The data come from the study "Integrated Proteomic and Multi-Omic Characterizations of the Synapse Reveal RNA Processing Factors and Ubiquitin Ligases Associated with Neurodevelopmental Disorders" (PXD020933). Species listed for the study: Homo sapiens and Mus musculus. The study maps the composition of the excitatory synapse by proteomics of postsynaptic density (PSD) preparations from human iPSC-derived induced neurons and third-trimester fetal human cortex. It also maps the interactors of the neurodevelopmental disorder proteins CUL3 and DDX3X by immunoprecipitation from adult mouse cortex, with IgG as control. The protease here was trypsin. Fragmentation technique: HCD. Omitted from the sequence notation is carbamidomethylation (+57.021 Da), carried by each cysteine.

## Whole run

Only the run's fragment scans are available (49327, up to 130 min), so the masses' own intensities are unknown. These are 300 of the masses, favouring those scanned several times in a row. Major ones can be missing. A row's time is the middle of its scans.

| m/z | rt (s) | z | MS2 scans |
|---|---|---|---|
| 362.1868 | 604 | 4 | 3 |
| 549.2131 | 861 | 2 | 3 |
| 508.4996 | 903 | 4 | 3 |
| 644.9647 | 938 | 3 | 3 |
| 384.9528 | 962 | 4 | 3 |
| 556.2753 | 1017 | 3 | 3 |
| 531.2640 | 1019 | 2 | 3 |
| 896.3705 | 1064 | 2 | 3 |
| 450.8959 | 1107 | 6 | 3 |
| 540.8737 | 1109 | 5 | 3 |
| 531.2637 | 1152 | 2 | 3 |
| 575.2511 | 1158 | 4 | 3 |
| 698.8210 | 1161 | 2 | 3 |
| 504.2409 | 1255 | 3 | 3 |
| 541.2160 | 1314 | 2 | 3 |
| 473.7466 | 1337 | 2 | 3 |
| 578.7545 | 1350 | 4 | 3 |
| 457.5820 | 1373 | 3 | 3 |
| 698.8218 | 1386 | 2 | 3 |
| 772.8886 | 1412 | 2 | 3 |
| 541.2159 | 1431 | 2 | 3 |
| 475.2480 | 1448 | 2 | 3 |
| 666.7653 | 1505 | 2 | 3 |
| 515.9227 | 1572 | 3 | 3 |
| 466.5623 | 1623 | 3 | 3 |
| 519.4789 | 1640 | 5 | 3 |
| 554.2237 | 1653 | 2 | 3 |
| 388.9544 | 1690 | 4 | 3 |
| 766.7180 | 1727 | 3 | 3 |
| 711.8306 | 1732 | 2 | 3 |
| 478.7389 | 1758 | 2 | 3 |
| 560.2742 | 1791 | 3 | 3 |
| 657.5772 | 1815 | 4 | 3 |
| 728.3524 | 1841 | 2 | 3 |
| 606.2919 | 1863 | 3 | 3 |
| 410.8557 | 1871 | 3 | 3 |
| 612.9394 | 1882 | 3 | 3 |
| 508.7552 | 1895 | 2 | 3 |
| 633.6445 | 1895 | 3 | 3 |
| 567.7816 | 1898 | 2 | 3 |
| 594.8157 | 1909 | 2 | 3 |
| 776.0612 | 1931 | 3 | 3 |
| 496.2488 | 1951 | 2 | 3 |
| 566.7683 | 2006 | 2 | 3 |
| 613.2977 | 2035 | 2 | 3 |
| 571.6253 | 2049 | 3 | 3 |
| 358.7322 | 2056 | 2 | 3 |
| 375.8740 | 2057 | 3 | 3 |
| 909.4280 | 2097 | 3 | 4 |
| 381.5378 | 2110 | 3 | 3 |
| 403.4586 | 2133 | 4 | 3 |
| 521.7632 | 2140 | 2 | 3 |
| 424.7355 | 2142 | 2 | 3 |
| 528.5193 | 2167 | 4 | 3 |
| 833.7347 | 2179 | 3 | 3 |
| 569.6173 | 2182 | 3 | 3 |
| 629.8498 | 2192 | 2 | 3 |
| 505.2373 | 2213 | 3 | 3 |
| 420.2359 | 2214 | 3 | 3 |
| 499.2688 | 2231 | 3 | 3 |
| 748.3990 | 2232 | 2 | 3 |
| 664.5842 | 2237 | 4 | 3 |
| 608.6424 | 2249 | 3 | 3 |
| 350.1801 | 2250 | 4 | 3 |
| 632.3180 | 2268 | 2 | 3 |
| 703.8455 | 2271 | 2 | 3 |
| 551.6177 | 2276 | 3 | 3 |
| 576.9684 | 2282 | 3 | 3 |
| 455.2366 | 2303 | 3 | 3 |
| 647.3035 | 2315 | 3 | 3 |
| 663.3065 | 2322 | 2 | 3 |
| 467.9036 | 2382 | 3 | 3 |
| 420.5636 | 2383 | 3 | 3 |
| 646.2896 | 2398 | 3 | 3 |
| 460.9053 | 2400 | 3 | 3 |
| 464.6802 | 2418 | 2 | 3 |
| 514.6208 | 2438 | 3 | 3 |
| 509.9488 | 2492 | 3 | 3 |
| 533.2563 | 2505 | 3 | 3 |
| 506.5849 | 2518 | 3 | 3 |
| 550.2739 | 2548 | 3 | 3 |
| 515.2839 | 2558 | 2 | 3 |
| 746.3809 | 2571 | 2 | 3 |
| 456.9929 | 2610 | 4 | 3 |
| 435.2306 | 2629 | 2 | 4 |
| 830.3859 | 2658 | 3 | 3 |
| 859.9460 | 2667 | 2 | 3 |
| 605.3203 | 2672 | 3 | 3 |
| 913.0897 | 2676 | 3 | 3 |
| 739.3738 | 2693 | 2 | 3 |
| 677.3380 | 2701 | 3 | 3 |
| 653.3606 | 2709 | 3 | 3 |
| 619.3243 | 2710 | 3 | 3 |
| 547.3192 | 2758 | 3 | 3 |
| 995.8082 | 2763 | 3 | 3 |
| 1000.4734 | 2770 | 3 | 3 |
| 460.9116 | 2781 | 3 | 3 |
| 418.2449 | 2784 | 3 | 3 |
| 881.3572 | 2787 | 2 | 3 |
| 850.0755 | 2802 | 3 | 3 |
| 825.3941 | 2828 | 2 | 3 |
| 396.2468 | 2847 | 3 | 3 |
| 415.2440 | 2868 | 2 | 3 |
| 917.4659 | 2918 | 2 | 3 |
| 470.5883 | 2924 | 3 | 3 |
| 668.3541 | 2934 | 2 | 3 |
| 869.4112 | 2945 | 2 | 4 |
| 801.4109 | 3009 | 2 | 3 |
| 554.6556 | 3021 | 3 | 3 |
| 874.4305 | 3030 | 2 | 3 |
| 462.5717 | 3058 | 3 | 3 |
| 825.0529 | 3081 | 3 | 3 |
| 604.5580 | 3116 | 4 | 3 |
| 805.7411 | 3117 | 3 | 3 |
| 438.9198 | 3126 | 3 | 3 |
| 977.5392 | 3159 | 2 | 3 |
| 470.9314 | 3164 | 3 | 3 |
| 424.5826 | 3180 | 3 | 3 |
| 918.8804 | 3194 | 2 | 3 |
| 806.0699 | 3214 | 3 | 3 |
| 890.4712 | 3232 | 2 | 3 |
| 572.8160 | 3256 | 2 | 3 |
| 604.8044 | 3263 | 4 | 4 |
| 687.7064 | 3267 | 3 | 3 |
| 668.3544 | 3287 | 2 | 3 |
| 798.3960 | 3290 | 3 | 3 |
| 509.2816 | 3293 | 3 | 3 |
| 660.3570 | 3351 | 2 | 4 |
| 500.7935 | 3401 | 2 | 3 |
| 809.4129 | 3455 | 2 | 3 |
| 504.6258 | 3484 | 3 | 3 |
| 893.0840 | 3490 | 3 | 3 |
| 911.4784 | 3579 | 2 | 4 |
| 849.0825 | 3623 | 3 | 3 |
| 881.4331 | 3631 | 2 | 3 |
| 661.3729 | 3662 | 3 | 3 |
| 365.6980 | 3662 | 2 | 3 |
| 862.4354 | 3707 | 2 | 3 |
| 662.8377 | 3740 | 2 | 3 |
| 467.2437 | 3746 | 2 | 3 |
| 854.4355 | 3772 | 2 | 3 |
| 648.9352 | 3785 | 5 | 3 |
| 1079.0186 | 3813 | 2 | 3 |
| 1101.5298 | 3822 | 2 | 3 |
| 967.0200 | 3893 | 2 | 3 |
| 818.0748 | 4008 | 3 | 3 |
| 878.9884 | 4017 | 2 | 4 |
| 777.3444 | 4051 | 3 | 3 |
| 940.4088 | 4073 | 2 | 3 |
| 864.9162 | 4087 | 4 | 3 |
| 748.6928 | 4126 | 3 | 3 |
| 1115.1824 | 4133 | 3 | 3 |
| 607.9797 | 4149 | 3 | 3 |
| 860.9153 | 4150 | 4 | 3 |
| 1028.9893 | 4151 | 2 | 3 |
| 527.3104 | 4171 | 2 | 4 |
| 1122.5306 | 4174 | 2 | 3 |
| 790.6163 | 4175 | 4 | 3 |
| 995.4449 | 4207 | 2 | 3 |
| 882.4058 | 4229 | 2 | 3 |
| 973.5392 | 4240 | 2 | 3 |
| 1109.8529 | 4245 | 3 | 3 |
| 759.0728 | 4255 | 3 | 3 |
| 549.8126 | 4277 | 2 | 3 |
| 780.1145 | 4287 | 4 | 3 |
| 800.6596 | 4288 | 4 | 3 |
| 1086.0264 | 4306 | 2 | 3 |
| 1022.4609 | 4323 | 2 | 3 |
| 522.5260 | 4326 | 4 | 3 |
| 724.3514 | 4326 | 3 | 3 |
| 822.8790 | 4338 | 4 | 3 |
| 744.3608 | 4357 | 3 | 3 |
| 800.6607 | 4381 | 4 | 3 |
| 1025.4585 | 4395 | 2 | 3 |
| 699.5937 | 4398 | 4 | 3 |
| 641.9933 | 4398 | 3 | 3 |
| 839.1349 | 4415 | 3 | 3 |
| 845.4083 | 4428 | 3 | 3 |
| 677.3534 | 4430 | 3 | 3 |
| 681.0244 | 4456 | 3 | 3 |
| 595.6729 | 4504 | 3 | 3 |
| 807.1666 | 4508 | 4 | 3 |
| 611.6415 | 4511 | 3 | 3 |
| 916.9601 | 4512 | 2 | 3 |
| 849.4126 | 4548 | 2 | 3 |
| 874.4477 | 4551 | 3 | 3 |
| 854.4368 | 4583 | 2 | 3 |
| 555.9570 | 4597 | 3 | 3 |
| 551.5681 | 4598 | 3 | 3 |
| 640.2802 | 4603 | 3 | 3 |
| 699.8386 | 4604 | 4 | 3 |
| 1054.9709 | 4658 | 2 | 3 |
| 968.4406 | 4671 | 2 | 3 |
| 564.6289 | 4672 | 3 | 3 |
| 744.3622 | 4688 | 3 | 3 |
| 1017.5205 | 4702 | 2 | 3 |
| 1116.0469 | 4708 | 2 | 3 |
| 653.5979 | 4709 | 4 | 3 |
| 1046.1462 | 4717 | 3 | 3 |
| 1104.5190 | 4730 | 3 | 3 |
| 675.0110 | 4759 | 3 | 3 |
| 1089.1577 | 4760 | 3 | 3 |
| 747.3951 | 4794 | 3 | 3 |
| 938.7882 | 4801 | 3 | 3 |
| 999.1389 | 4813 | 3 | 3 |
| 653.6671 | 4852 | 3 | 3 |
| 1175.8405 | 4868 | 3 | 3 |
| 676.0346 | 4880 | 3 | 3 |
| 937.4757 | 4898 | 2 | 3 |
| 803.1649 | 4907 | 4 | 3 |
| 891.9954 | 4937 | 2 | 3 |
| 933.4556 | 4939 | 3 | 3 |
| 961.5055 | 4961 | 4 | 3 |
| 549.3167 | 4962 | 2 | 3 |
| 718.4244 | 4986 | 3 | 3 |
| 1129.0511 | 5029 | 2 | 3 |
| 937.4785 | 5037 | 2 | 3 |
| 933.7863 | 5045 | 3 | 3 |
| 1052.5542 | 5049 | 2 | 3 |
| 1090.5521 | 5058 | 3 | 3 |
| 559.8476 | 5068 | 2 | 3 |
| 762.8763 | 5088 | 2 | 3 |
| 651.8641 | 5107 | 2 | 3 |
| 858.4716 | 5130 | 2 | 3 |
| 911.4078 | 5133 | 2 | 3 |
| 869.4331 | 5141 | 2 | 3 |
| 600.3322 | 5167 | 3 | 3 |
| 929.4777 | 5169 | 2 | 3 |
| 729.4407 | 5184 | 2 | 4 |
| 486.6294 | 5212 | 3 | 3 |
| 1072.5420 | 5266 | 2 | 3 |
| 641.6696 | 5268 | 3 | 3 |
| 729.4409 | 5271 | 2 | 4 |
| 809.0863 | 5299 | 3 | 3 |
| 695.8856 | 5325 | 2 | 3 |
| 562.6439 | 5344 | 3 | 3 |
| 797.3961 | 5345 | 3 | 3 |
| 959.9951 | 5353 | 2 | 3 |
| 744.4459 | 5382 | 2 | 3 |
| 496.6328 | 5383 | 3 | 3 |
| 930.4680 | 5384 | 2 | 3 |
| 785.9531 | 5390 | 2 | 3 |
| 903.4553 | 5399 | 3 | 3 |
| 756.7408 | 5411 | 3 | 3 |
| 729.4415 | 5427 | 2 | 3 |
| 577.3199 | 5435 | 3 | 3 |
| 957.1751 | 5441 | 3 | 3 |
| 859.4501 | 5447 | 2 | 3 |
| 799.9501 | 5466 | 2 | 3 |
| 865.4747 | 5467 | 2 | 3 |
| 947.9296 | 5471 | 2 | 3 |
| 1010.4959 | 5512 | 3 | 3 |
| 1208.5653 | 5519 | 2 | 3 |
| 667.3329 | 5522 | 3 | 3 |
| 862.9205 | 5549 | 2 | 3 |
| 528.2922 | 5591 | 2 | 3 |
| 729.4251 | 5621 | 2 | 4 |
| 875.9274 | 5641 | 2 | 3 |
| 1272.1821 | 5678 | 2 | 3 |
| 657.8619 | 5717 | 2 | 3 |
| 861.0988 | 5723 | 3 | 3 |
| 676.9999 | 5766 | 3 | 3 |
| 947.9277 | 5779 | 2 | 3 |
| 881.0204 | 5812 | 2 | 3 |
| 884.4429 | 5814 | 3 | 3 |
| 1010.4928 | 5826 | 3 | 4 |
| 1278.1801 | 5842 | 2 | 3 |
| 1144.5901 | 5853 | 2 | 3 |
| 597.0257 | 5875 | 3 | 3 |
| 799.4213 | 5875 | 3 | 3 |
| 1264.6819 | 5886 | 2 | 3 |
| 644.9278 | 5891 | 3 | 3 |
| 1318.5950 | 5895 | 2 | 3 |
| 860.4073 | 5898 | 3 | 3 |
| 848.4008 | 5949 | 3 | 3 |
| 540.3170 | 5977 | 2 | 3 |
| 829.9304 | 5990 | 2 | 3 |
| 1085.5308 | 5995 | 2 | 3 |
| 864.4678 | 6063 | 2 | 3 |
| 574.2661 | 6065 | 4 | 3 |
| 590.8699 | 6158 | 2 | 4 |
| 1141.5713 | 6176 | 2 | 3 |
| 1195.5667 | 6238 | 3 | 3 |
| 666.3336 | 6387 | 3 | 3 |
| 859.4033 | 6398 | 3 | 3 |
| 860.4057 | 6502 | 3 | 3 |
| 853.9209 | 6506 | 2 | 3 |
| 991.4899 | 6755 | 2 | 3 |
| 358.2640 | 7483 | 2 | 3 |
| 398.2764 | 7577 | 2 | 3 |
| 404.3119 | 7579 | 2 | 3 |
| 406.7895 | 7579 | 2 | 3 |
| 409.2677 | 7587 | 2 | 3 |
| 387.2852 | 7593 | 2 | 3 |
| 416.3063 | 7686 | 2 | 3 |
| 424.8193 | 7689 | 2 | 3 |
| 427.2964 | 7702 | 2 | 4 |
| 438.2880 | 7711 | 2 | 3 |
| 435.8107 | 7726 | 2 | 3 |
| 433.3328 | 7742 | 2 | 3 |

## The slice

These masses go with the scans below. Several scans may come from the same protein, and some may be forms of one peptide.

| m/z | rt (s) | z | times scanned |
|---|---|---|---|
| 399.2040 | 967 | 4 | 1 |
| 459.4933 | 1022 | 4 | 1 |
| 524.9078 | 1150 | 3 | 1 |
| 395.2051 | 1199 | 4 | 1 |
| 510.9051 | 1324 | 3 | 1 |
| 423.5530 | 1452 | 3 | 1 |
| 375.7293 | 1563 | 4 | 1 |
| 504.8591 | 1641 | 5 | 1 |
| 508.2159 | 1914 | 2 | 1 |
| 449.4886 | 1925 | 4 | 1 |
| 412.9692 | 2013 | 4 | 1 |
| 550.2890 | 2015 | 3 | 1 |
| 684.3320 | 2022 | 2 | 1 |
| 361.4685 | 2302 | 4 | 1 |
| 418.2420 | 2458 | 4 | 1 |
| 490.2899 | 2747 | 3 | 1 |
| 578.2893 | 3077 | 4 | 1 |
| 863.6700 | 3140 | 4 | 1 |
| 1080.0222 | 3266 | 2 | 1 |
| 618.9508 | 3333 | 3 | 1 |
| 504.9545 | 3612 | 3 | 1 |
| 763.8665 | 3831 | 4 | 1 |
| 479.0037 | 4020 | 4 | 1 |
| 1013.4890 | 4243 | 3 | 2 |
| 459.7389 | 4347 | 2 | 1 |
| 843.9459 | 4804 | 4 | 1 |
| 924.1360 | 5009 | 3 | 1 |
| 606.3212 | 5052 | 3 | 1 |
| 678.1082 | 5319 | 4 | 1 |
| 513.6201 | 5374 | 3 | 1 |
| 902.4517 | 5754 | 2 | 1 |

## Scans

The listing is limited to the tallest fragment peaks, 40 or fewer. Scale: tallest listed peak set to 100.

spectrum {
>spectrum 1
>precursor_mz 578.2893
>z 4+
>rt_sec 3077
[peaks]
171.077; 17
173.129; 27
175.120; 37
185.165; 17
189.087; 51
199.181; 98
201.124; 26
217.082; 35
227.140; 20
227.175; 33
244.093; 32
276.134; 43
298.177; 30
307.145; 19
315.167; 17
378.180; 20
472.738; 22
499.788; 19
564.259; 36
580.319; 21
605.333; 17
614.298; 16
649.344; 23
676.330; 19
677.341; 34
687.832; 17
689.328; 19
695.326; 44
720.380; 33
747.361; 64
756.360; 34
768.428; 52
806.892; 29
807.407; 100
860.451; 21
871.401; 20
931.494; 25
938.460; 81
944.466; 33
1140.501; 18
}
Leading candidate: ILAGDVETHAEMVHSAFQAQR (high, 99%)
From: Adenylyl cyclase-associated protein 2 (CAP2, P40123)
Fragment assignments:
  175.120 y1
  649.344 y5
  720.380 y6
  807.407 y7
  944.466 y8
  472.738 y8++
  687.832 y12++
  756.360 y13++
  806.892 y14++
  871.401 y15++
  614.298 y16+++
  695.326 y19+++
  227.175 b2
  747.361 y13-H2O++
  199.181 a2
  244.093 internal-AGD
  276.134 internal-FQ
Likely also present: SEGGFIWACK (2+), giving b2 217.082, y2 307.145, y3 378.180, y4 564.259, y5 677.341, y8 938.460

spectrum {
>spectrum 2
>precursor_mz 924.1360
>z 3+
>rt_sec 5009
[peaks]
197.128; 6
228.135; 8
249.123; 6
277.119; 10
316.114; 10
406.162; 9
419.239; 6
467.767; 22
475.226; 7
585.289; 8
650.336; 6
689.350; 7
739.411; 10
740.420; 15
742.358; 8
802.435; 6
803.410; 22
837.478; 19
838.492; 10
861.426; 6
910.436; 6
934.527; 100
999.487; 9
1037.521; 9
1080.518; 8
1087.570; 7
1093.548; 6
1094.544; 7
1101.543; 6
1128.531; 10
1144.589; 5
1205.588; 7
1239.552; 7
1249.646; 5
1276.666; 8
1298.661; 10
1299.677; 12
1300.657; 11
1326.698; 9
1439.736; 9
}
Leading candidate: GLGEEVLYDNAGLYDNLPPPHIFAR (fairly high, 90%)
From: Isoform 2 of Actin filament-associated protein 1 (AFAP1, Q8N556-2)
Fragment assignments:
  740.420 y6
  837.478 y7
  419.239 y7++
  934.527 y8
  467.767 y8++
  1276.666 y11
  1439.736 y12
  1093.548 y19++
  1300.657 y23++
  228.135 b3
  585.289 b6
  861.426 b8
  1298.661 b24++
  316.114 internal-GEE

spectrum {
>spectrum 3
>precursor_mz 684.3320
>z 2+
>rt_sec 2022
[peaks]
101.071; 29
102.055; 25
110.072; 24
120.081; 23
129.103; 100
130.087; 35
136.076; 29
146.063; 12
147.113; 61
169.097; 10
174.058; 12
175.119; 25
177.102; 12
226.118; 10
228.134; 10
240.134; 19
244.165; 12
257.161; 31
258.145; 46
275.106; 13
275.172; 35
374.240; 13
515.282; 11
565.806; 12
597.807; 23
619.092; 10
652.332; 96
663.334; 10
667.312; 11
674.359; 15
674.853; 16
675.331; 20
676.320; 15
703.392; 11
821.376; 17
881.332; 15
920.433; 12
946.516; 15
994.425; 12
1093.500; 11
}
Leading candidate: [Acetyl]-MTM[Oxidation]DKSELVQK (high, 99%)
From: 14-3-3 protein beta/alpha (YWHAB, P31946)
Fragment assignments:
  147.113 y1
  275.172 y2
  374.240 y3
  703.392 y6
  946.516 y8
  597.807 y10++
  174.058 b1
  275.106 b2
  881.332 b7
  994.425 b8
  1093.500 b9
  129.103 y1-H2O
  130.087 y1-NH3
  257.161 y2-H2O
  258.145 y2-NH3
  565.806 y10-CH4SO++
  146.063 a1
  652.332 precursor-CH4SO++
  675.331 precursor-H2O++
  101.071 imm. Q
  102.055 imm. E

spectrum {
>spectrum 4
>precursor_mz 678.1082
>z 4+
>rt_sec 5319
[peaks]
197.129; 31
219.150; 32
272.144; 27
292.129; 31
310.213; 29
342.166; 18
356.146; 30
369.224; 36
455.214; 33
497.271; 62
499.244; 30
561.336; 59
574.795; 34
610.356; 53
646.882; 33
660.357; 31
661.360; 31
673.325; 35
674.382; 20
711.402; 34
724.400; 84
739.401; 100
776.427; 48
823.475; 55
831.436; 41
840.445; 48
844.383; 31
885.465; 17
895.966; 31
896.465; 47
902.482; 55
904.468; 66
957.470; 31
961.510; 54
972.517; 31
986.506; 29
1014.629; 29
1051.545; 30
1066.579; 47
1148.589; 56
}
Leading candidate: DGKPVIEYQEEELLDKVYSSVLR (high, 99%)
From: Vacuolar fusion protein CCZ1 homolog (CCZ1, P86791)
Fragment assignments:
  561.336 y5
  724.400 y6
  823.475 y7
  1066.579 y9
  646.882 y11++
  711.402 y12++
  840.445 y14++
  904.468 y15++
  497.271 b5
  610.356 b6
  739.401 b7
  831.436 y14-H2O++
  895.966 y15-NH3++
  197.129 internal-PV
  292.129 internal-YQ
  310.213 internal-PVI
  896.465 y15-NH3++ M+1

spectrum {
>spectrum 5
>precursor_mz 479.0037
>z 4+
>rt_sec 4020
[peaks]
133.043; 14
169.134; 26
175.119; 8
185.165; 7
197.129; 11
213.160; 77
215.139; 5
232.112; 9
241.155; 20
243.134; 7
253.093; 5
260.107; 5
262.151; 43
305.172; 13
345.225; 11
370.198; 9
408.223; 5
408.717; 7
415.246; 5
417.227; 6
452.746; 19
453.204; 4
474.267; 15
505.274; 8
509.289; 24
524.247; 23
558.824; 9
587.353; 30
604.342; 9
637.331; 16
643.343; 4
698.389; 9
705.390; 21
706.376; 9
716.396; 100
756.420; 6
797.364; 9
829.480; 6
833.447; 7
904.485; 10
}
Leading candidate: SLHDALCVLAQTVKDSR (high, 99%)
From: T-complex protein 1 subunit beta (CCT2, P78371)
Fragment assignments:
  175.119 y1
  262.151 y2
  505.274 y4
  604.342 y5
  705.390 y6
  833.447 y7
  417.227 y7++
  904.485 y8
  452.746 y8++
  509.289 y9++
  558.824 y10++
  524.247 b5
  637.331 b6
  797.364 b7
  408.223 y7-H2O++
  408.717 y7-NH3++
  133.043 imm. C(cam)
Likely also present: ELELEGLR (2+), giving b2 243.134, y3 345.225, y4 474.267, y5 587.353, y6 716.396, y7 829.480

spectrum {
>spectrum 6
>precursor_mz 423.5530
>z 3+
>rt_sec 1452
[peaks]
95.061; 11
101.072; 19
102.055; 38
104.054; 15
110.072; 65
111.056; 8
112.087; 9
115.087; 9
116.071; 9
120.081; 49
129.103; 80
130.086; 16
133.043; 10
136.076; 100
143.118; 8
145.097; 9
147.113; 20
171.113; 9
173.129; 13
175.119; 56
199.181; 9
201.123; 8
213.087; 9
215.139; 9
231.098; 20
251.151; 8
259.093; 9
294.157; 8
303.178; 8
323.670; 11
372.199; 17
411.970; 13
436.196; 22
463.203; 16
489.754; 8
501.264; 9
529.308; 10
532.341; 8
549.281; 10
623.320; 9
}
Leading candidate: VGHLSEPLM[Oxidation]NR (high, 99%)
From: FAST kinase domain-containing protein 4 (TBRG4, Q969Z0)
Fragment assignments:
  175.119 y1
  436.196 y3
  549.281 y4
  323.670 y5++
  294.157 b3
  623.320 b6
  372.199 y3-CH4SO
  129.103 a2
  102.055 imm. E
  104.054 imm. M
  110.072 imm. H
  112.087 imm. R-NH3

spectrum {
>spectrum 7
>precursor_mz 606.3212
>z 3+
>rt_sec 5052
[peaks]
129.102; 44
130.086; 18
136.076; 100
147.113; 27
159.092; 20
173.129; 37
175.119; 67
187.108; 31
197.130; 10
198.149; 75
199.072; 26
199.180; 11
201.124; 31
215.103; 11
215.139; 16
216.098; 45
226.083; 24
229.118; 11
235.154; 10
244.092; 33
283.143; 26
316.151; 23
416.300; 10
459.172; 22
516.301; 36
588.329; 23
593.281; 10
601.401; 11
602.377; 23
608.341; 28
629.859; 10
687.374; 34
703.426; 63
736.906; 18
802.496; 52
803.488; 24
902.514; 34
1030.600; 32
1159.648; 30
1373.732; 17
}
Leading candidate: NETVDVEDIVTWLKR (high, 99%)
From: Zinc finger CCHC domain-containing protein 3 (ZCCHC3, Q9NUD5)
Fragment assignments:
  175.119 y1
  416.300 y3
  602.377 y4
  703.426 y5
  802.496 y6
  1030.600 y8
  1159.648 y9
  629.859 y10++
  1373.732 y11
  687.374 y11++
  736.906 y12++
  244.092 b2
  226.083 b2-H2O
  216.098 a2
  173.129 internal-TV-CO
  187.108 internal-VD-CO
  201.124 internal-TV
  215.103 internal-VD
  229.118 internal-VE
  316.151 internal-TVD
  459.172 internal-DVED
  159.092 imm. W

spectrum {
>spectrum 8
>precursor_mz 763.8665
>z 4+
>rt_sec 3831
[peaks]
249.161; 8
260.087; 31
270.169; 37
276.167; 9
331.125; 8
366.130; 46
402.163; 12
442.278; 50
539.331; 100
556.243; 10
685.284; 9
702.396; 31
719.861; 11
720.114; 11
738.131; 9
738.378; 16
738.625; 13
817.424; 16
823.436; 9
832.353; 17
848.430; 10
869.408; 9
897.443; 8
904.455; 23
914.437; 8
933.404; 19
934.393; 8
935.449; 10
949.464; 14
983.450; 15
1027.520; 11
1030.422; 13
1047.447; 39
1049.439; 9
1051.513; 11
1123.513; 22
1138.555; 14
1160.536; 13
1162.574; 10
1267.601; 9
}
Leading candidate: SGDAAIVEM[Oxidation]VPGKPMCVE[Methyl]SFSQYPPLGR (very low, 10%); alternatively SGDAAIVE[Methyl]MVPGKPM[Oxidation]CVESFSQYPPLGR (very low, 10%); alternatively SGDAAIVEMVPGKPM[Oxidation]CVE[Methyl]SFSQYPPLGR (very low, 10%)
From: Elongation factor 1-alpha 2 (EEF1A2, Q05639), if the peptide is right
Fragment assignments, assuming the first:
  442.278 y4
  539.331 y5
  270.169 y5++
  702.396 y6
  260.087 b3
  331.125 b4
  402.163 b5

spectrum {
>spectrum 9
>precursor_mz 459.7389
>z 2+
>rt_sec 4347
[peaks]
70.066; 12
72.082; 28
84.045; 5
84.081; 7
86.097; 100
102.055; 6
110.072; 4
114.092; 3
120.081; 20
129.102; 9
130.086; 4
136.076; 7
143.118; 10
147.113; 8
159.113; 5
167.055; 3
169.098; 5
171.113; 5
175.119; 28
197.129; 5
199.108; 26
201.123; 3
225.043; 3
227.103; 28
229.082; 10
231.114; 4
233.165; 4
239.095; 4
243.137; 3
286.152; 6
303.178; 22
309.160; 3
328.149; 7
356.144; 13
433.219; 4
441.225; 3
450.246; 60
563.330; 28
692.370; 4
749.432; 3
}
Leading candidate: PEEIKM[Oxidation]R (very low, 35%); alternatively [Delta:H(2)C(2)]-EAELKM[Oxidation]R (very low, 25%)
Fragment assignments, assuming the first:
  175.119 y1
  450.246 y3
  563.330 y4
  692.370 y5
  227.103 b2
  356.144 b3
  433.219 y3-NH3
  199.108 a2
  328.149 a3
  70.066 imm. P
  84.045 imm. E-H2O
  84.081 imm. K-NH3
  86.097 imm. L/I
  102.055 imm. E

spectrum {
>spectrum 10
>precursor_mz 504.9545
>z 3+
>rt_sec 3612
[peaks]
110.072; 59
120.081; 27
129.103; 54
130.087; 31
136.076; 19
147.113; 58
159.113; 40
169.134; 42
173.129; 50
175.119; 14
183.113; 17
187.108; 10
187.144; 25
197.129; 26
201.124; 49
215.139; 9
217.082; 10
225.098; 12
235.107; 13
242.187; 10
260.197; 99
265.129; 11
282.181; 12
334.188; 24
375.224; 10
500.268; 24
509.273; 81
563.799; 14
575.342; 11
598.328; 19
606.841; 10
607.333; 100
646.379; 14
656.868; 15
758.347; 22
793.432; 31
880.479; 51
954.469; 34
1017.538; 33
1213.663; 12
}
Leading candidate: ISVPVHSFASLS[Formyl]LK (fairly high, 85%); alternatively ISVPVHSFAS[Formyl]LSLK (very low, 5%)
From: Peripherin (Prph, P15331, Mus musculus)
Fragment assignments, assuming the first:
  147.113 y1
  260.197 y2
  375.224 y3
  575.342 y5
  646.379 y6
  880.479 y8
  1017.538 y9
  509.273 y9++
  1213.663 y11
  607.333 y11++
  656.868 y12++
  201.124 b2
  129.103 y1-H2O
  130.087 y1-NH3
  242.187 y2-H2O
  500.268 y9-H2O++
  598.328 y11-H2O++
  183.113 b2-H2O
  282.181 b3-H2O
  173.129 a2
  159.113 internal-SV-CO
  169.134 internal-VP-CO
  187.108 internal-SV
  197.129 internal-VP
  225.098 internal-HS
  235.107 internal-SF
  334.188 internal-PVH
  110.072 imm. H
  120.081 imm. F

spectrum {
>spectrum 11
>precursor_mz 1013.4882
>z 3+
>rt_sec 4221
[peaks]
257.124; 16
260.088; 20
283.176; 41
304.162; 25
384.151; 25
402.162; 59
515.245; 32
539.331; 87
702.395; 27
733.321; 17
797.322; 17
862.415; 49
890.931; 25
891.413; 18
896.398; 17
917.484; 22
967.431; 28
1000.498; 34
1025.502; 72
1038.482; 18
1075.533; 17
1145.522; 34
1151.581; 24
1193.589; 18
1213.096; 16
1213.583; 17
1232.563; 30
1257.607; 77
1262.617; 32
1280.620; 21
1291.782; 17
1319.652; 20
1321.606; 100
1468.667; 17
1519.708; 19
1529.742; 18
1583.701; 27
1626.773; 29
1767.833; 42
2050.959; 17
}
Leading candidate: SGDAAIVEM[Oxidation]VPGKPMCVESFSQYPPLGR (fairly high, 90%)
From: Elongation factor 1-alpha 2 (EEF1A2, Q05639)
Fragment assignments:
  539.331 y5
  702.395 y6
  917.484 y8
  1151.581 y10
  1280.620 y11
  1767.833 y15
  1025.502 y18++
  1262.617 y22++
  260.088 b3
  402.162 b5
  515.245 b6
  384.151 b5-H2O
  283.176 internal-PGK

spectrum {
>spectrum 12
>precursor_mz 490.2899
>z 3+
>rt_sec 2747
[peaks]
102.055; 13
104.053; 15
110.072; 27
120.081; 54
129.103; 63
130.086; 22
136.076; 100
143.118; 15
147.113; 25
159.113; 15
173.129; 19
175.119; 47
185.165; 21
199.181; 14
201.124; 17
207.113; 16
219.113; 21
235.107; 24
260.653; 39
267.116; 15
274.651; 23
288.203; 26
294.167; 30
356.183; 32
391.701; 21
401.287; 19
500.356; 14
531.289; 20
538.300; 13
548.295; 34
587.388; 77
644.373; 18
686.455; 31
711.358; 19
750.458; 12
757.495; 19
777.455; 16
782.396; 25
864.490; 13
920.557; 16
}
Leading candidate: no peptide assigned

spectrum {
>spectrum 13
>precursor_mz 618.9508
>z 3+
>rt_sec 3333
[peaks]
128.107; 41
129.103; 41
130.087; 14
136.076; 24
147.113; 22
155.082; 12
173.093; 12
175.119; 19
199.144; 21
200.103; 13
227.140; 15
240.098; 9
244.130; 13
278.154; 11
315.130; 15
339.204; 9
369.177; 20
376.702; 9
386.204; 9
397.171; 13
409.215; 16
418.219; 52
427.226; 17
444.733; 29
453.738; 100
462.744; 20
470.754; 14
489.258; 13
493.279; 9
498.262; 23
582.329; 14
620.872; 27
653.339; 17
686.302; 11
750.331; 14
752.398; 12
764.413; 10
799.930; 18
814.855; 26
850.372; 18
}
Leading candidate: [Acetyl]-LAEQAERYDDMAAAMK (very low, 35%)
From: 14-3-3 protein gamma (YWHAG, P61981) (or a close relative), if the peptide is right
Fragment assignments:
  147.113 y1
  278.154 y2
  369.177 y7++
  686.302 y12++
  750.331 y13++
  814.855 y14++
  850.372 y15++
  227.140 b2
  129.103 y1-H2O
  130.087 y1-NH3
  128.107 a1
  199.144 a2
  136.076 imm. Y

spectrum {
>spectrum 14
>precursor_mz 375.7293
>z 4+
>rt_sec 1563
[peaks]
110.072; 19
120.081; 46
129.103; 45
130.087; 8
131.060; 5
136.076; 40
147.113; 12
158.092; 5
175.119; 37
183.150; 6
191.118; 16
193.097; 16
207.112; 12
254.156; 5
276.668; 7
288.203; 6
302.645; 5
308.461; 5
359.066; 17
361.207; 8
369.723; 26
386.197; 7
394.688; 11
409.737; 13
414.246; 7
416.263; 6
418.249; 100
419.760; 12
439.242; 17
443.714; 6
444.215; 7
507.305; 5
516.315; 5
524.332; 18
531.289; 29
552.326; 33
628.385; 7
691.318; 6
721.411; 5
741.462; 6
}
Leading candidate: GRPQLLPPARPAAR (fairly high, 90%)
From: Zinc finger CCHC domain-containing protein 3 (ZCCHC3, Q9NUD5)
Fragment assignments:
  175.119 y1
  414.246 y4
  369.723 y7++
  418.249 y8++
  439.242 b4
  552.326 b5
  276.668 b5++
  158.092 y1-NH3
  721.411 y7-NH3
  361.207 y7-NH3++
  409.737 y8-NH3++
  524.332 a5

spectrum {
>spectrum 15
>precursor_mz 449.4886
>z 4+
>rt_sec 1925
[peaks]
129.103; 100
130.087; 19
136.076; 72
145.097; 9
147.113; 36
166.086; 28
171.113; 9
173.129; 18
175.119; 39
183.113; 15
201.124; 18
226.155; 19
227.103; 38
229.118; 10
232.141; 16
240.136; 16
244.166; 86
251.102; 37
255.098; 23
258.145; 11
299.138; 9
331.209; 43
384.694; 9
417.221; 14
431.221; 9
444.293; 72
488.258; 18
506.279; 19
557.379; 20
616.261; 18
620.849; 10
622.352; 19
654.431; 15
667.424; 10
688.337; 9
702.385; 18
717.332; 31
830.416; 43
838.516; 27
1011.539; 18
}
Leading candidate: LDYYTKPQGLDKEPK (fairly high, 90%)
From: Ankyrin repeat and MYND domain-containing protein 2 (ANKMY2, Q8IV38)
Fragment assignments:
  147.113 y1
  244.166 y2
  506.279 y9++
  620.849 y11++
  702.385 y12++
  229.118 b2
  129.103 y1-H2O
  130.087 y1-NH3
  226.155 y2-H2O
  201.124 a2
  136.076 imm. Y

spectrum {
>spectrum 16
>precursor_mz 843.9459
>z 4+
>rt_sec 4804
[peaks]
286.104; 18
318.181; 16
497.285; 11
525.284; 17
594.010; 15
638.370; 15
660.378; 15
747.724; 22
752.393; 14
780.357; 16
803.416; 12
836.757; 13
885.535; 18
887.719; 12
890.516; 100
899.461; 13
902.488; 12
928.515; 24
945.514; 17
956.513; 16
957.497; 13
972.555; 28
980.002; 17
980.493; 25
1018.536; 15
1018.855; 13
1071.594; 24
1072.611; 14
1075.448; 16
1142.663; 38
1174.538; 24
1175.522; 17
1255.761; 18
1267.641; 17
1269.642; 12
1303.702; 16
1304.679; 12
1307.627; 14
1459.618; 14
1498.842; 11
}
Leading candidate: GSNM[Oxidation]FNHLSAVSESIPALGWIAVSPKPGPYVK picked at isotope +3 (fairly high, 85%)
From: Adenylyl cyclase-associated protein 2 (CAP2, P40123)
Fragment assignments:
  660.378 y6
  885.535 y8
  972.555 y9
  1142.663 y11
  1255.761 y12
  1498.842 y14
  890.516 y17++
  594.010 y17+++
  1075.448 b10
  1174.538 b11
  1459.618 b14-H2O
  525.284 internal-PALGW
  638.370 internal-PALGWI

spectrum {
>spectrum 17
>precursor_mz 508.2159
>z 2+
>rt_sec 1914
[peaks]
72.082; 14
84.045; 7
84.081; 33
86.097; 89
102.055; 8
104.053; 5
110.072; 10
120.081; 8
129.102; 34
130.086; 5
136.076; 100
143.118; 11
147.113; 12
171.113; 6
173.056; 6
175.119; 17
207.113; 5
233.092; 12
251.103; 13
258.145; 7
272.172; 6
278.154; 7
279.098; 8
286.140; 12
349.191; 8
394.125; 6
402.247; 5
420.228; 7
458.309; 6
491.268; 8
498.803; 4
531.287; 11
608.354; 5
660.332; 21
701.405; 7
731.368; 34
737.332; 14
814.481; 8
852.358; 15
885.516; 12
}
Leading candidate: YDDMAAAMK (high, 99%)
From: 14-3-3 protein gamma (YWHAG, P61981) (or a close relative)
Fragment assignments:
  147.113 y1
  278.154 y2
  349.191 y3
  420.228 y4
  491.268 y5
  737.332 y7
  852.358 y8
  279.098 b2
  394.125 b3
  129.102 y1-H2O
  130.086 y1-NH3
  251.103 a2
  84.081 imm. K-NH3
  104.053 imm. M
  136.076 imm. Y
Likely also present: DGLAEEVQR (2+), giving b2 173.056, y1 175.119, b3 286.140, y3 402.247, y4 531.287, y5 660.332, y6 731.368

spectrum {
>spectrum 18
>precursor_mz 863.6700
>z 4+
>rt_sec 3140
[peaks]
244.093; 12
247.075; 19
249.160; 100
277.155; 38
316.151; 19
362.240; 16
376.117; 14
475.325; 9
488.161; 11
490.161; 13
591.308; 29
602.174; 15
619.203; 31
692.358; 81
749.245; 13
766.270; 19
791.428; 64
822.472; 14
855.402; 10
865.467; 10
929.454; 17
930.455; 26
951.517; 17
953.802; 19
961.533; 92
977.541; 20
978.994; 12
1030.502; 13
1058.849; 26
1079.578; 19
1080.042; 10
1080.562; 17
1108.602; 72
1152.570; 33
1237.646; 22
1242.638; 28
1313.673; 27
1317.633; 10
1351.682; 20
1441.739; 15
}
Leading candidate: YLSEVASGDN[Deamidated]KQTTVSNSQQAYQEAFEISKK (low, 50%); alternatively YLSEVASGDNKQTTVSNSQQAYQEAFEISKK picked at isotope +1 (very low, 20%); alternatively YLSEVASGDNKQ[Deamidated]TTVSNSQQAYQEAFEISKK (very low, 15%)
From: 14-3-3 protein beta/alpha (YWHAB, P31946)
Fragment assignments, assuming the first:
  362.240 y3
  475.325 y4
  822.472 y7
  951.517 y8
  1079.578 y9
  1242.638 y10
  1313.673 y11
  1441.739 y12
  929.454 y16++
  978.994 y17++
  1080.042 y19++
  930.455 y25+++
  277.155 b2
  249.160 a2
  316.151 internal-SEV

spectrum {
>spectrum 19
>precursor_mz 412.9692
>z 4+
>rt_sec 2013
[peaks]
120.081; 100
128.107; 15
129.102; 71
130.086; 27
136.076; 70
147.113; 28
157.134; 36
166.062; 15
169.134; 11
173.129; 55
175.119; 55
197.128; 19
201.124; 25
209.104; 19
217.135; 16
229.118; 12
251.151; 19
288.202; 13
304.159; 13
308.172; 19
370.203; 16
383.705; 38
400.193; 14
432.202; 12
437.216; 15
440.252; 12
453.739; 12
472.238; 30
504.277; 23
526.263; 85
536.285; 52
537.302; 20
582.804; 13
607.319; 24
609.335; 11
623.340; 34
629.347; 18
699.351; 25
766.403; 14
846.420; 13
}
Leading candidate: VAHVEVAPFYTCKK (fairly high, 90%)
From: Solute carrier family 53 member 1 (XPR1, Q9UBH6)
Fragment assignments:
  147.113 y1
  699.351 y5
  846.420 y6
  472.238 y7++
  308.172 b3
  536.285 b5
  129.102 y1-H2O
  130.086 y1-NH3
  437.216 internal-AHVE
  120.081 imm. F
  136.076 imm. Y

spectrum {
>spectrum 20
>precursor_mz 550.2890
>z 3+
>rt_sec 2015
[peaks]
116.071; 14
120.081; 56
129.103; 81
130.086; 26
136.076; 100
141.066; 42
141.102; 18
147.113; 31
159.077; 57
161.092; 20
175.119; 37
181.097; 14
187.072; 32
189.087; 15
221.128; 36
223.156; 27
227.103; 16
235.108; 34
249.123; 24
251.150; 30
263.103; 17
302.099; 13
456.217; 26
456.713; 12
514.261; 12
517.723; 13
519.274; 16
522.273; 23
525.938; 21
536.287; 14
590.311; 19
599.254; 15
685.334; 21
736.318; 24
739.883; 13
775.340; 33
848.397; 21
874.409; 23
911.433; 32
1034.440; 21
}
Leading candidate: VAHVEVAPFYTCKK (low, 60%)
From: Solute carrier family 53 member 1 (XPR1, Q9UBH6), if the peptide is right
Fragment assignments:
  147.113 y1
  739.883 y12++
  536.287 b5
  129.103 y1-H2O
  130.086 y1-NH3
  120.081 imm. F
  136.076 imm. Y
Likely also present: GEDFYCVTCHETK (3+), giving b2 187.072, b3 302.099, y4 514.261, y6 775.340, y7 874.409, y8 1034.440

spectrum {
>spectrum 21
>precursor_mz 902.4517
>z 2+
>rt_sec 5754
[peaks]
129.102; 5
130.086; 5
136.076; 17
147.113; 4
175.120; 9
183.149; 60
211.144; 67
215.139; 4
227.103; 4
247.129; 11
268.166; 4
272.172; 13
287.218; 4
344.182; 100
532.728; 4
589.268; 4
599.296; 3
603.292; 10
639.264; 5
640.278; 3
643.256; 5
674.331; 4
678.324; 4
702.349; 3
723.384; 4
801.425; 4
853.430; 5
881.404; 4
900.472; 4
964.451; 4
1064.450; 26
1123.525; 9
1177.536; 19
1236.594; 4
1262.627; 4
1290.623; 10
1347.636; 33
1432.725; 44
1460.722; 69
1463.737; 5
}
Leading candidate: RLW[Dioxidation]DVSCDLLGLPID (fairly high, 85%)
From: Retinol dehydrogenase 11 (RDH11, Q8TC12)
Fragment assignments:
  247.129 y2
  344.182 y3
  603.292 b4
  702.349 b5
  1064.450 b8
  532.728 b8++
  1177.536 b9
  589.268 b9++
  1290.623 b10
  1347.636 b11
  674.331 b11++
  1460.722 b12
  1262.627 a10
  1432.725 a12
  183.149 internal-LP-CO
  211.144 internal-LP
  268.166 internal-GLP

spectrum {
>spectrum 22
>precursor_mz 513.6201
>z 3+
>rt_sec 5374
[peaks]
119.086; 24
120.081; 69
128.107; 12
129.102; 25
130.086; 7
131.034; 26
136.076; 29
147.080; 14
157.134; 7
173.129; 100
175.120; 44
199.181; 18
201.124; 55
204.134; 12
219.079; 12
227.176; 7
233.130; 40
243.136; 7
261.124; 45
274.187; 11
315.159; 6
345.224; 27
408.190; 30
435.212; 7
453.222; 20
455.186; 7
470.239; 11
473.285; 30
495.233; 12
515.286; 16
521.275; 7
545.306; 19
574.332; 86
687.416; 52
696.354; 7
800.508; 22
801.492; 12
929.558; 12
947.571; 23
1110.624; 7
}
Leading candidate: SLMPYFLLTQAVR (high, 99%)
From: 26S proteasome non-ATPase regulatory subunit 3 (PSMD3, O43242)
Fragment assignments:
  175.120 y1
  274.187 y2
  345.224 y3
  473.285 y4
  574.332 y5
  687.416 y6
  800.508 y7
  947.571 y8
  1110.624 y9
  201.124 b2
  929.558 y8-H2O
  173.129 a2
  199.181 internal-LL-CO
  227.176 internal-LL
  233.130 internal-PY-CO
  261.124 internal-PY
  408.190 internal-PYF
  521.275 internal-PYFL
  120.081 imm. F
  136.076 imm. Y

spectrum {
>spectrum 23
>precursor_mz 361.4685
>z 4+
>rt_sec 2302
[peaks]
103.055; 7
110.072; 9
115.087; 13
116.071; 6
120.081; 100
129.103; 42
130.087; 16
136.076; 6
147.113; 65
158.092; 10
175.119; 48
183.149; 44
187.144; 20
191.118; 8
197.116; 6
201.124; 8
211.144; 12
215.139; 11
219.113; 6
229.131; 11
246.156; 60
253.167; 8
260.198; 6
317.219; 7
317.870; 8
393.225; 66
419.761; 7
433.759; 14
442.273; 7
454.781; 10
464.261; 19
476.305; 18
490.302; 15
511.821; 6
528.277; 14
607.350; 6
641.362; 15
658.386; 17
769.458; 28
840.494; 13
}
Leading candidate: LREELKPIAFAR (high, 99%)
From: Lipoamide acyltransferase component of branched-chain alpha-keto acid dehydrogenase complex, mitochondrial (DBT, P11182)
Fragment assignments:
  175.119 y1
  246.156 y2
  393.225 y3
  197.116 y3++
  464.261 y4
  528.277 b4
  641.362 b5
  769.458 b6
  433.759 b7++
  490.302 b8++
  158.092 y1-NH3
  229.131 y2-NH3
  253.167 b2-NH3
  191.118 b3-H2O++
  183.149 internal-PI-CO
  211.144 internal-PI
  219.113 internal-AF
  120.081 imm. F

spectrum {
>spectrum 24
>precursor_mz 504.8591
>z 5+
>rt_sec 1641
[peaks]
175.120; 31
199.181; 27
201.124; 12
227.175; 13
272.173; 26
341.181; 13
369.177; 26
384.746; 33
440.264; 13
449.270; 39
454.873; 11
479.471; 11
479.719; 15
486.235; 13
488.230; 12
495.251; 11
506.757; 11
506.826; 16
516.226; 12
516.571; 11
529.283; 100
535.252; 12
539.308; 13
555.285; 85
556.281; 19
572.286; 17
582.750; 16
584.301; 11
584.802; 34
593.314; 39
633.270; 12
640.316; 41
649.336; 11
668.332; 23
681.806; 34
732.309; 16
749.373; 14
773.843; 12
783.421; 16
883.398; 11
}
Leading candidate: LLQKETHSDGPEQCELVQRPR (fairly high, 90%)
From: Voltage-dependent calcium channel subunit alpha-2/delta-2 (CACNA2D2, Q9NY47)
Fragment assignments:
  175.120 y1
  272.173 y2
  384.746 y6++
  449.270 y7++
  529.283 y8++
  593.314 y9++
  227.175 b2
  555.285 b10++
  668.332 b12++
  539.308 y4-NH3
  440.264 y7-H2O++
  584.802 y9-NH3++
  199.181 a2

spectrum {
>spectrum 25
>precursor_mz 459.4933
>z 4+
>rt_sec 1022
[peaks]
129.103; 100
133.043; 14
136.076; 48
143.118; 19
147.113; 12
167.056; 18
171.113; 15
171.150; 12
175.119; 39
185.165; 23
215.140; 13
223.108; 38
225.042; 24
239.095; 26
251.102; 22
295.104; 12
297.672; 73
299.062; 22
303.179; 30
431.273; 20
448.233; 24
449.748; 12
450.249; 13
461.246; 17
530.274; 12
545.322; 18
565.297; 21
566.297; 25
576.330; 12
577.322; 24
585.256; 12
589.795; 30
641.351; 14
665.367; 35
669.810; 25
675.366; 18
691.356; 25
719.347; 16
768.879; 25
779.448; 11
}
Leading candidate: VISSIEQKTSADGNEKK picked at isotope +1 (very low, 20%); alternatively VISSIEQKTSADGN[Deamidated]EKK (very low, 10%)
From: 14-3-3 protein gamma (YWHAG, P61981), if the peptide is right
Fragment assignments, assuming the first:
  147.113 y1
  129.103 y1-H2O
  530.274 y10-H2O++
  185.165 a2

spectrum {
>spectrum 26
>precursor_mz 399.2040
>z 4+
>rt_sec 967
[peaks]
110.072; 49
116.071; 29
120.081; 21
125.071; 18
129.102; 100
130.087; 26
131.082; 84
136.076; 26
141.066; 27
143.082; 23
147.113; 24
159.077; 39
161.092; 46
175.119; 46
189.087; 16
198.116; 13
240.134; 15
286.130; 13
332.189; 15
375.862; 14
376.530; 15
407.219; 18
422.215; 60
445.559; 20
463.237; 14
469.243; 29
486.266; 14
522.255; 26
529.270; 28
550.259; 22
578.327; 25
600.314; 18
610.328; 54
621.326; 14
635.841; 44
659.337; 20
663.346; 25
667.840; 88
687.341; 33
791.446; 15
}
Leading candidate: TSADGNEKKIEM[Oxidation]VR (high, 99%)
From: 14-3-3 protein gamma (YWHAG, P61981)
Fragment assignments:
  175.119 y1
  663.346 y5
  791.446 y6
  610.328 y10++
  407.219 y10+++
  667.840 y11++
  445.559 y11+++
  469.243 y12+++
  189.087 b2
  486.266 y4-CH4SO
  578.327 y10-CH4SO++
  635.841 y11-CH4SO++
  161.092 a2

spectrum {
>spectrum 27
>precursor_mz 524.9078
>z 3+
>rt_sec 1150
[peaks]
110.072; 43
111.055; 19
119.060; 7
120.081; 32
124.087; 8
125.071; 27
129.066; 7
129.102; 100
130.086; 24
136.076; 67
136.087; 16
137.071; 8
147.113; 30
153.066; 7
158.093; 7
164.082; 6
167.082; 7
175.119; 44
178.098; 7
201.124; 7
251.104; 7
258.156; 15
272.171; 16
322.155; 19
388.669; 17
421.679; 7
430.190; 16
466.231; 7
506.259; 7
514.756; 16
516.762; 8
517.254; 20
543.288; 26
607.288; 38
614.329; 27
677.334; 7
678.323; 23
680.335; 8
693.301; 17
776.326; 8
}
Leading candidate: [Delta:H(2)C(2)]-AAHSEGNTTAGLDM[Oxidation]R (very low, 30%)
From: T-complex protein 1 subunit beta (CCT2, P78371), if the peptide is right
Fragment assignments:
  175.119 y1
  322.155 y2
  607.288 y5
  678.323 y6
  693.301 b7
  158.093 y1-NH3
  258.156 y2-CH4SO
  153.066 y2-NH3++
  543.288 y5-CH4SO
  614.329 y6-CH4SO
  776.326 b8-H2O
  388.669 b8-H2O++
  110.072 imm. H

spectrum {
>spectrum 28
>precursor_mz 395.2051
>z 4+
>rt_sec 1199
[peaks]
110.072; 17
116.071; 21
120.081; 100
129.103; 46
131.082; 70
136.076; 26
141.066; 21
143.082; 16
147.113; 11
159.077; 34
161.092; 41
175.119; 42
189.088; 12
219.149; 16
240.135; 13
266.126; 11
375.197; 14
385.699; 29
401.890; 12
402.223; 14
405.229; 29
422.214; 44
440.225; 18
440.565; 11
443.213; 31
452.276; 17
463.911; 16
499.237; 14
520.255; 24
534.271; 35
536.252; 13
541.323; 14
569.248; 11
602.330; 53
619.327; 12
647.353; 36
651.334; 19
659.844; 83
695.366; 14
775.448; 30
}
Compared with scan 26, the neutral mass is about 16.00 Da lighter. Shared peaks include that scan's b2 and y1. Moved by the same mass, divided by the ion's charge: that scan's y5 to 647.353, y6 to 775.448, y10++ to 602.330, y10+++ to 401.890, y11++ to 659.844.
Leading candidate: TSADGNEKKIEMVR (high, 99%)
From: 14-3-3 protein gamma (YWHAG, P61981)
Fragment assignments:
  175.119 y1
  405.229 y3
  534.271 y4
  647.353 y5
  775.448 y6
  452.276 y7++
  602.330 y10++
  401.890 y10+++
  659.844 y11++
  695.366 y12++
  463.911 y12+++
  189.088 b2
  651.334 y11-NH3++
  161.092 a2
  131.082 internal-SA-CO
  141.066 internal-SA-H2O
  159.077 internal-SA
  402.223 y10+++ M+1

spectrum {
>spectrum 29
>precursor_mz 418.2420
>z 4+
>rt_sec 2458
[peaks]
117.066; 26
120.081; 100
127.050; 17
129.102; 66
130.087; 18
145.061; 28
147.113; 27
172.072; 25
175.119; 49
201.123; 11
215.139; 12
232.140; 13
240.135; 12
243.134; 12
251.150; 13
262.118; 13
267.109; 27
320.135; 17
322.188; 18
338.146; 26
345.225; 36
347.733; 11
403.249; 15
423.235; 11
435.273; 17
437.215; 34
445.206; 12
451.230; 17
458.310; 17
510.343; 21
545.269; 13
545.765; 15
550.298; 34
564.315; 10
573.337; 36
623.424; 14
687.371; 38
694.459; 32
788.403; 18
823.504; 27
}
Leading candidate: RM[Oxidation]ETLLSEAIHLIK (fairly high, 90%)
From: Coiled-coil domain-containing protein 178 (Ccdc178, Q8CDV0, Mus musculus)
Fragment assignments:
  147.113 y1
  510.343 y4
  623.424 y5
  694.459 y6
  347.733 y6++
  823.504 y7
  129.102 y1-H2O
  130.087 y1-NH3
  403.249 y7-H2O++
Likely also present: HEAIKDSVTHLFDR (4+), giving y1 175.119, b2 267.109, b3 338.146, y3 437.215, b4 451.230, y4 550.298, y6 788.403

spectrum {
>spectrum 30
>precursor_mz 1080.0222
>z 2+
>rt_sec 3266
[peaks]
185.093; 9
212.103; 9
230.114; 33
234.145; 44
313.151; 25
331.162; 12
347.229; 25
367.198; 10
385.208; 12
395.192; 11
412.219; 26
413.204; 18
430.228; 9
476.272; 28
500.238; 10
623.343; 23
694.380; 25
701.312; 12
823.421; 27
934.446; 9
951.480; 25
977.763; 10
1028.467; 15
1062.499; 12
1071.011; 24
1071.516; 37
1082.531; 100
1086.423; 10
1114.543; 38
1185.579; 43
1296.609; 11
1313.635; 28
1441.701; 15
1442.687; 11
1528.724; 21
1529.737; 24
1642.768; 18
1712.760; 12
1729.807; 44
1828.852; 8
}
Leading candidate: QTTVSNSQQAYQEAFEISK (high, 99%)
From: 14-3-3 protein beta/alpha (YWHAB, P31946)
Fragment assignments:
  234.145 y2
  347.229 y3
  476.272 y4
  623.343 y5
  694.380 y6
  823.421 y7
  951.480 y8
  1114.543 y9
  1185.579 y10
  1313.635 y11
  1441.701 y12
  1528.724 y13
  1642.768 y14
  1729.807 y15
  1828.852 y16
  230.114 b2
  331.162 b3
  430.228 b4
  934.446 y8-NH3
  1296.609 y11-NH3
  1712.760 y15-NH3
  212.103 b2-H2O
  313.151 b3-H2O
  412.219 b4-H2O
  413.204 b4-NH3
  500.238 b5-NH3
  701.312 b7-NH3
  1028.467 b10-NH3
  1071.011 precursor-H2O++
  1071.516 precursor-NH3++
  1529.737 y13 M+1

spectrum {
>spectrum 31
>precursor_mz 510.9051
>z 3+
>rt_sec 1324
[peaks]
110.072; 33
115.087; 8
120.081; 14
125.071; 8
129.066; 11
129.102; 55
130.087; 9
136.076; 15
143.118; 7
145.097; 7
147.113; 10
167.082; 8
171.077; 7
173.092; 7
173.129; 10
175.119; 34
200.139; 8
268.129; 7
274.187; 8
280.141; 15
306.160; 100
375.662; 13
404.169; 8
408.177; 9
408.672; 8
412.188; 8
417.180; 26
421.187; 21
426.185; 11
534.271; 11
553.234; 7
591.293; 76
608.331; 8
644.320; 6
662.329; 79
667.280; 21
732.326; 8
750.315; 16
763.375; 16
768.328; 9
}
Leading candidate: AAHSEGNTTAGLDMR (high, 99%)
From: T-complex protein 1 subunit beta (CCT2, P78371)
Fragment assignments:
  175.119 y1
  306.160 y2
  421.187 y3
  534.271 y4
  591.293 y5
  662.329 y6
  763.375 y7
  280.141 b3
  553.234 b6
  667.280 b7
  768.328 b8
  644.320 y6-H2O
  125.071 b2-H2O
  750.315 b8-H2O
  375.662 b8-H2O++
  426.185 b9-H2O++
  115.087 a2
  129.066 internal-AG
  145.097 internal-TA-CO
  173.092 internal-TA
  417.180 internal-GLDM
  110.072 imm. H

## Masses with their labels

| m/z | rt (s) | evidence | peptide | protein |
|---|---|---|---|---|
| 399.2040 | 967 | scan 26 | TSADGNEKKIEM[Oxidation]VR | YWHAG |
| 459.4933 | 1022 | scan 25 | VISSIEQKTSADGNEKK picked at isotope +1 (only a guess) | YWHAG, if the peptide is right |
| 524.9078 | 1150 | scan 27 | [Delta:H(2)C(2)]-AAHSEGNTTAGLDM[Oxidation]R (only a guess) | CCT2, if the peptide is right |
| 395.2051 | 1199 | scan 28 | TSADGNEKKIEMVR | YWHAG |
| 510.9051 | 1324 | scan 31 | AAHSEGNTTAGLDMR | CCT2 |
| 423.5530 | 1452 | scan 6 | VGHLSEPLM[Oxidation]NR | TBRG4 |
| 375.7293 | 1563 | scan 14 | GRPQLLPPARPAAR | ZCCHC3 |
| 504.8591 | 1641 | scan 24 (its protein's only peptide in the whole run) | LLQKETHSDGPEQCELVQRPR | CACNA2D2 (rests on one peptide) |
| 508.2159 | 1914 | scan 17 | YDDMAAAMK | YWHAG (or a close relative) |
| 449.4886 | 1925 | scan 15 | LDYYTKPQGLDKEPK | ANKMY2 |
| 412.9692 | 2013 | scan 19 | VAHVEVAPFYTCKK | XPR1 |
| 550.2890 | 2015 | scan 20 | VAHVEVAPFYTCKK (uncertain) | XPR1, if the peptide is right |
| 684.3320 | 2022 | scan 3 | [Acetyl]-MTM[Oxidation]DKSELVQK | YWHAB |
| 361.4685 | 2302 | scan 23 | LREELKPIAFAR | DBT |
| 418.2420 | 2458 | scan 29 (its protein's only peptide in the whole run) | RM[Oxidation]ETLLSEAIHLIK | Ccdc178 (rests on one peptide) |
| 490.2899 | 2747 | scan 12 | no label | - |
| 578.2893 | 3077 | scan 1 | ILAGDVETHAEMVHSAFQAQR | CAP2 |
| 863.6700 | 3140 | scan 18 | YLSEVASGDN[Deamidated]KQTTVSNSQQAYQEAFEISKK (modification uncertain) | YWHAB |
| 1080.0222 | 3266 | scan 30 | QTTVSNSQQAYQEAFEISK | YWHAB |
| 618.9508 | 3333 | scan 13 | [Acetyl]-LAEQAERYDDMAAAMK (only a guess) | YWHAG (or a close relative), if the peptide is right |
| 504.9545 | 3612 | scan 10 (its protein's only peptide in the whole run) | ISVPVHSFASLS[Formyl]LK (site uncertain) | Prph (rests on one peptide) |
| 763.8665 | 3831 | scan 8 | SGDAAIVEM[Oxidation]VPGKPMCVE[Methyl]SFSQYPPLGR (only a guess) | EEF1A2, if the peptide is right |
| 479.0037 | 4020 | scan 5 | SLHDALCVLAQTVKDSR | CCT2 |
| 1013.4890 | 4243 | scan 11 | SGDAAIVEM[Oxidation]VPGKPMCVESFSQYPPLGR | EEF1A2 |
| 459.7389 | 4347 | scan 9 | PEEIKM[Oxidation]R (only a guess) | - |
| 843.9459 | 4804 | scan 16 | GSNM[Oxidation]FNHLSAVSESIPALGWIAVSPKPGPYVK picked at isotope +3 | CAP2 |
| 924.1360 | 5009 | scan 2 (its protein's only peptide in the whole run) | GLGEEVLYDNAGLYDNLPPPHIFAR | AFAP1 (rests on one peptide) |
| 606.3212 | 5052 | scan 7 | NETVDVEDIVTWLKR | ZCCHC3 |
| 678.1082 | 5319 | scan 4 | DGKPVIEYQEEELLDKVYSSVLR | CCZ1 |
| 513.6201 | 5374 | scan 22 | SLMPYFLLTQAVR | PSMD3 |
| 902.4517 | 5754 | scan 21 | RLW[Dioxidation]DVSCDLLGLPID | RDH11 |

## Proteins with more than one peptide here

- Scans 1 and 16: 2 peptides of Adenylyl cyclase-associated protein 2 (CAP2, P40123). These scans cover residues 66-86 and 126-157 of its 477 residues.
- Scans 3, 18 and 30: 3 peptides of 14-3-3 protein beta/alpha (YWHAB, P31946). These scans cover residues 1-11 and 130-160 of its 246 residues.
- Scans 5 and 31: 2 peptides of T-complex protein 1 subunit beta (CCT2, P78371). These scans cover residues 389-405 and 467-481 of its 535 residues. Scan 27 may belong here too.
- Scans 7 and 14: 2 peptides of Zinc finger CCHC domain-containing protein 3 (ZCCHC3, Q9NUD5). These scans cover residues 14-27 and 261-275 of its 403 residues.
- Scans 17, 26 and 28: 2 peptides of 14-3-3 protein gamma (YWHAG, P61981). These scans cover residues 20-28 and 70-83 of its 247 residues. 1 of the peptides could also come from a close relative. Scans 13 and 25 may belong here too.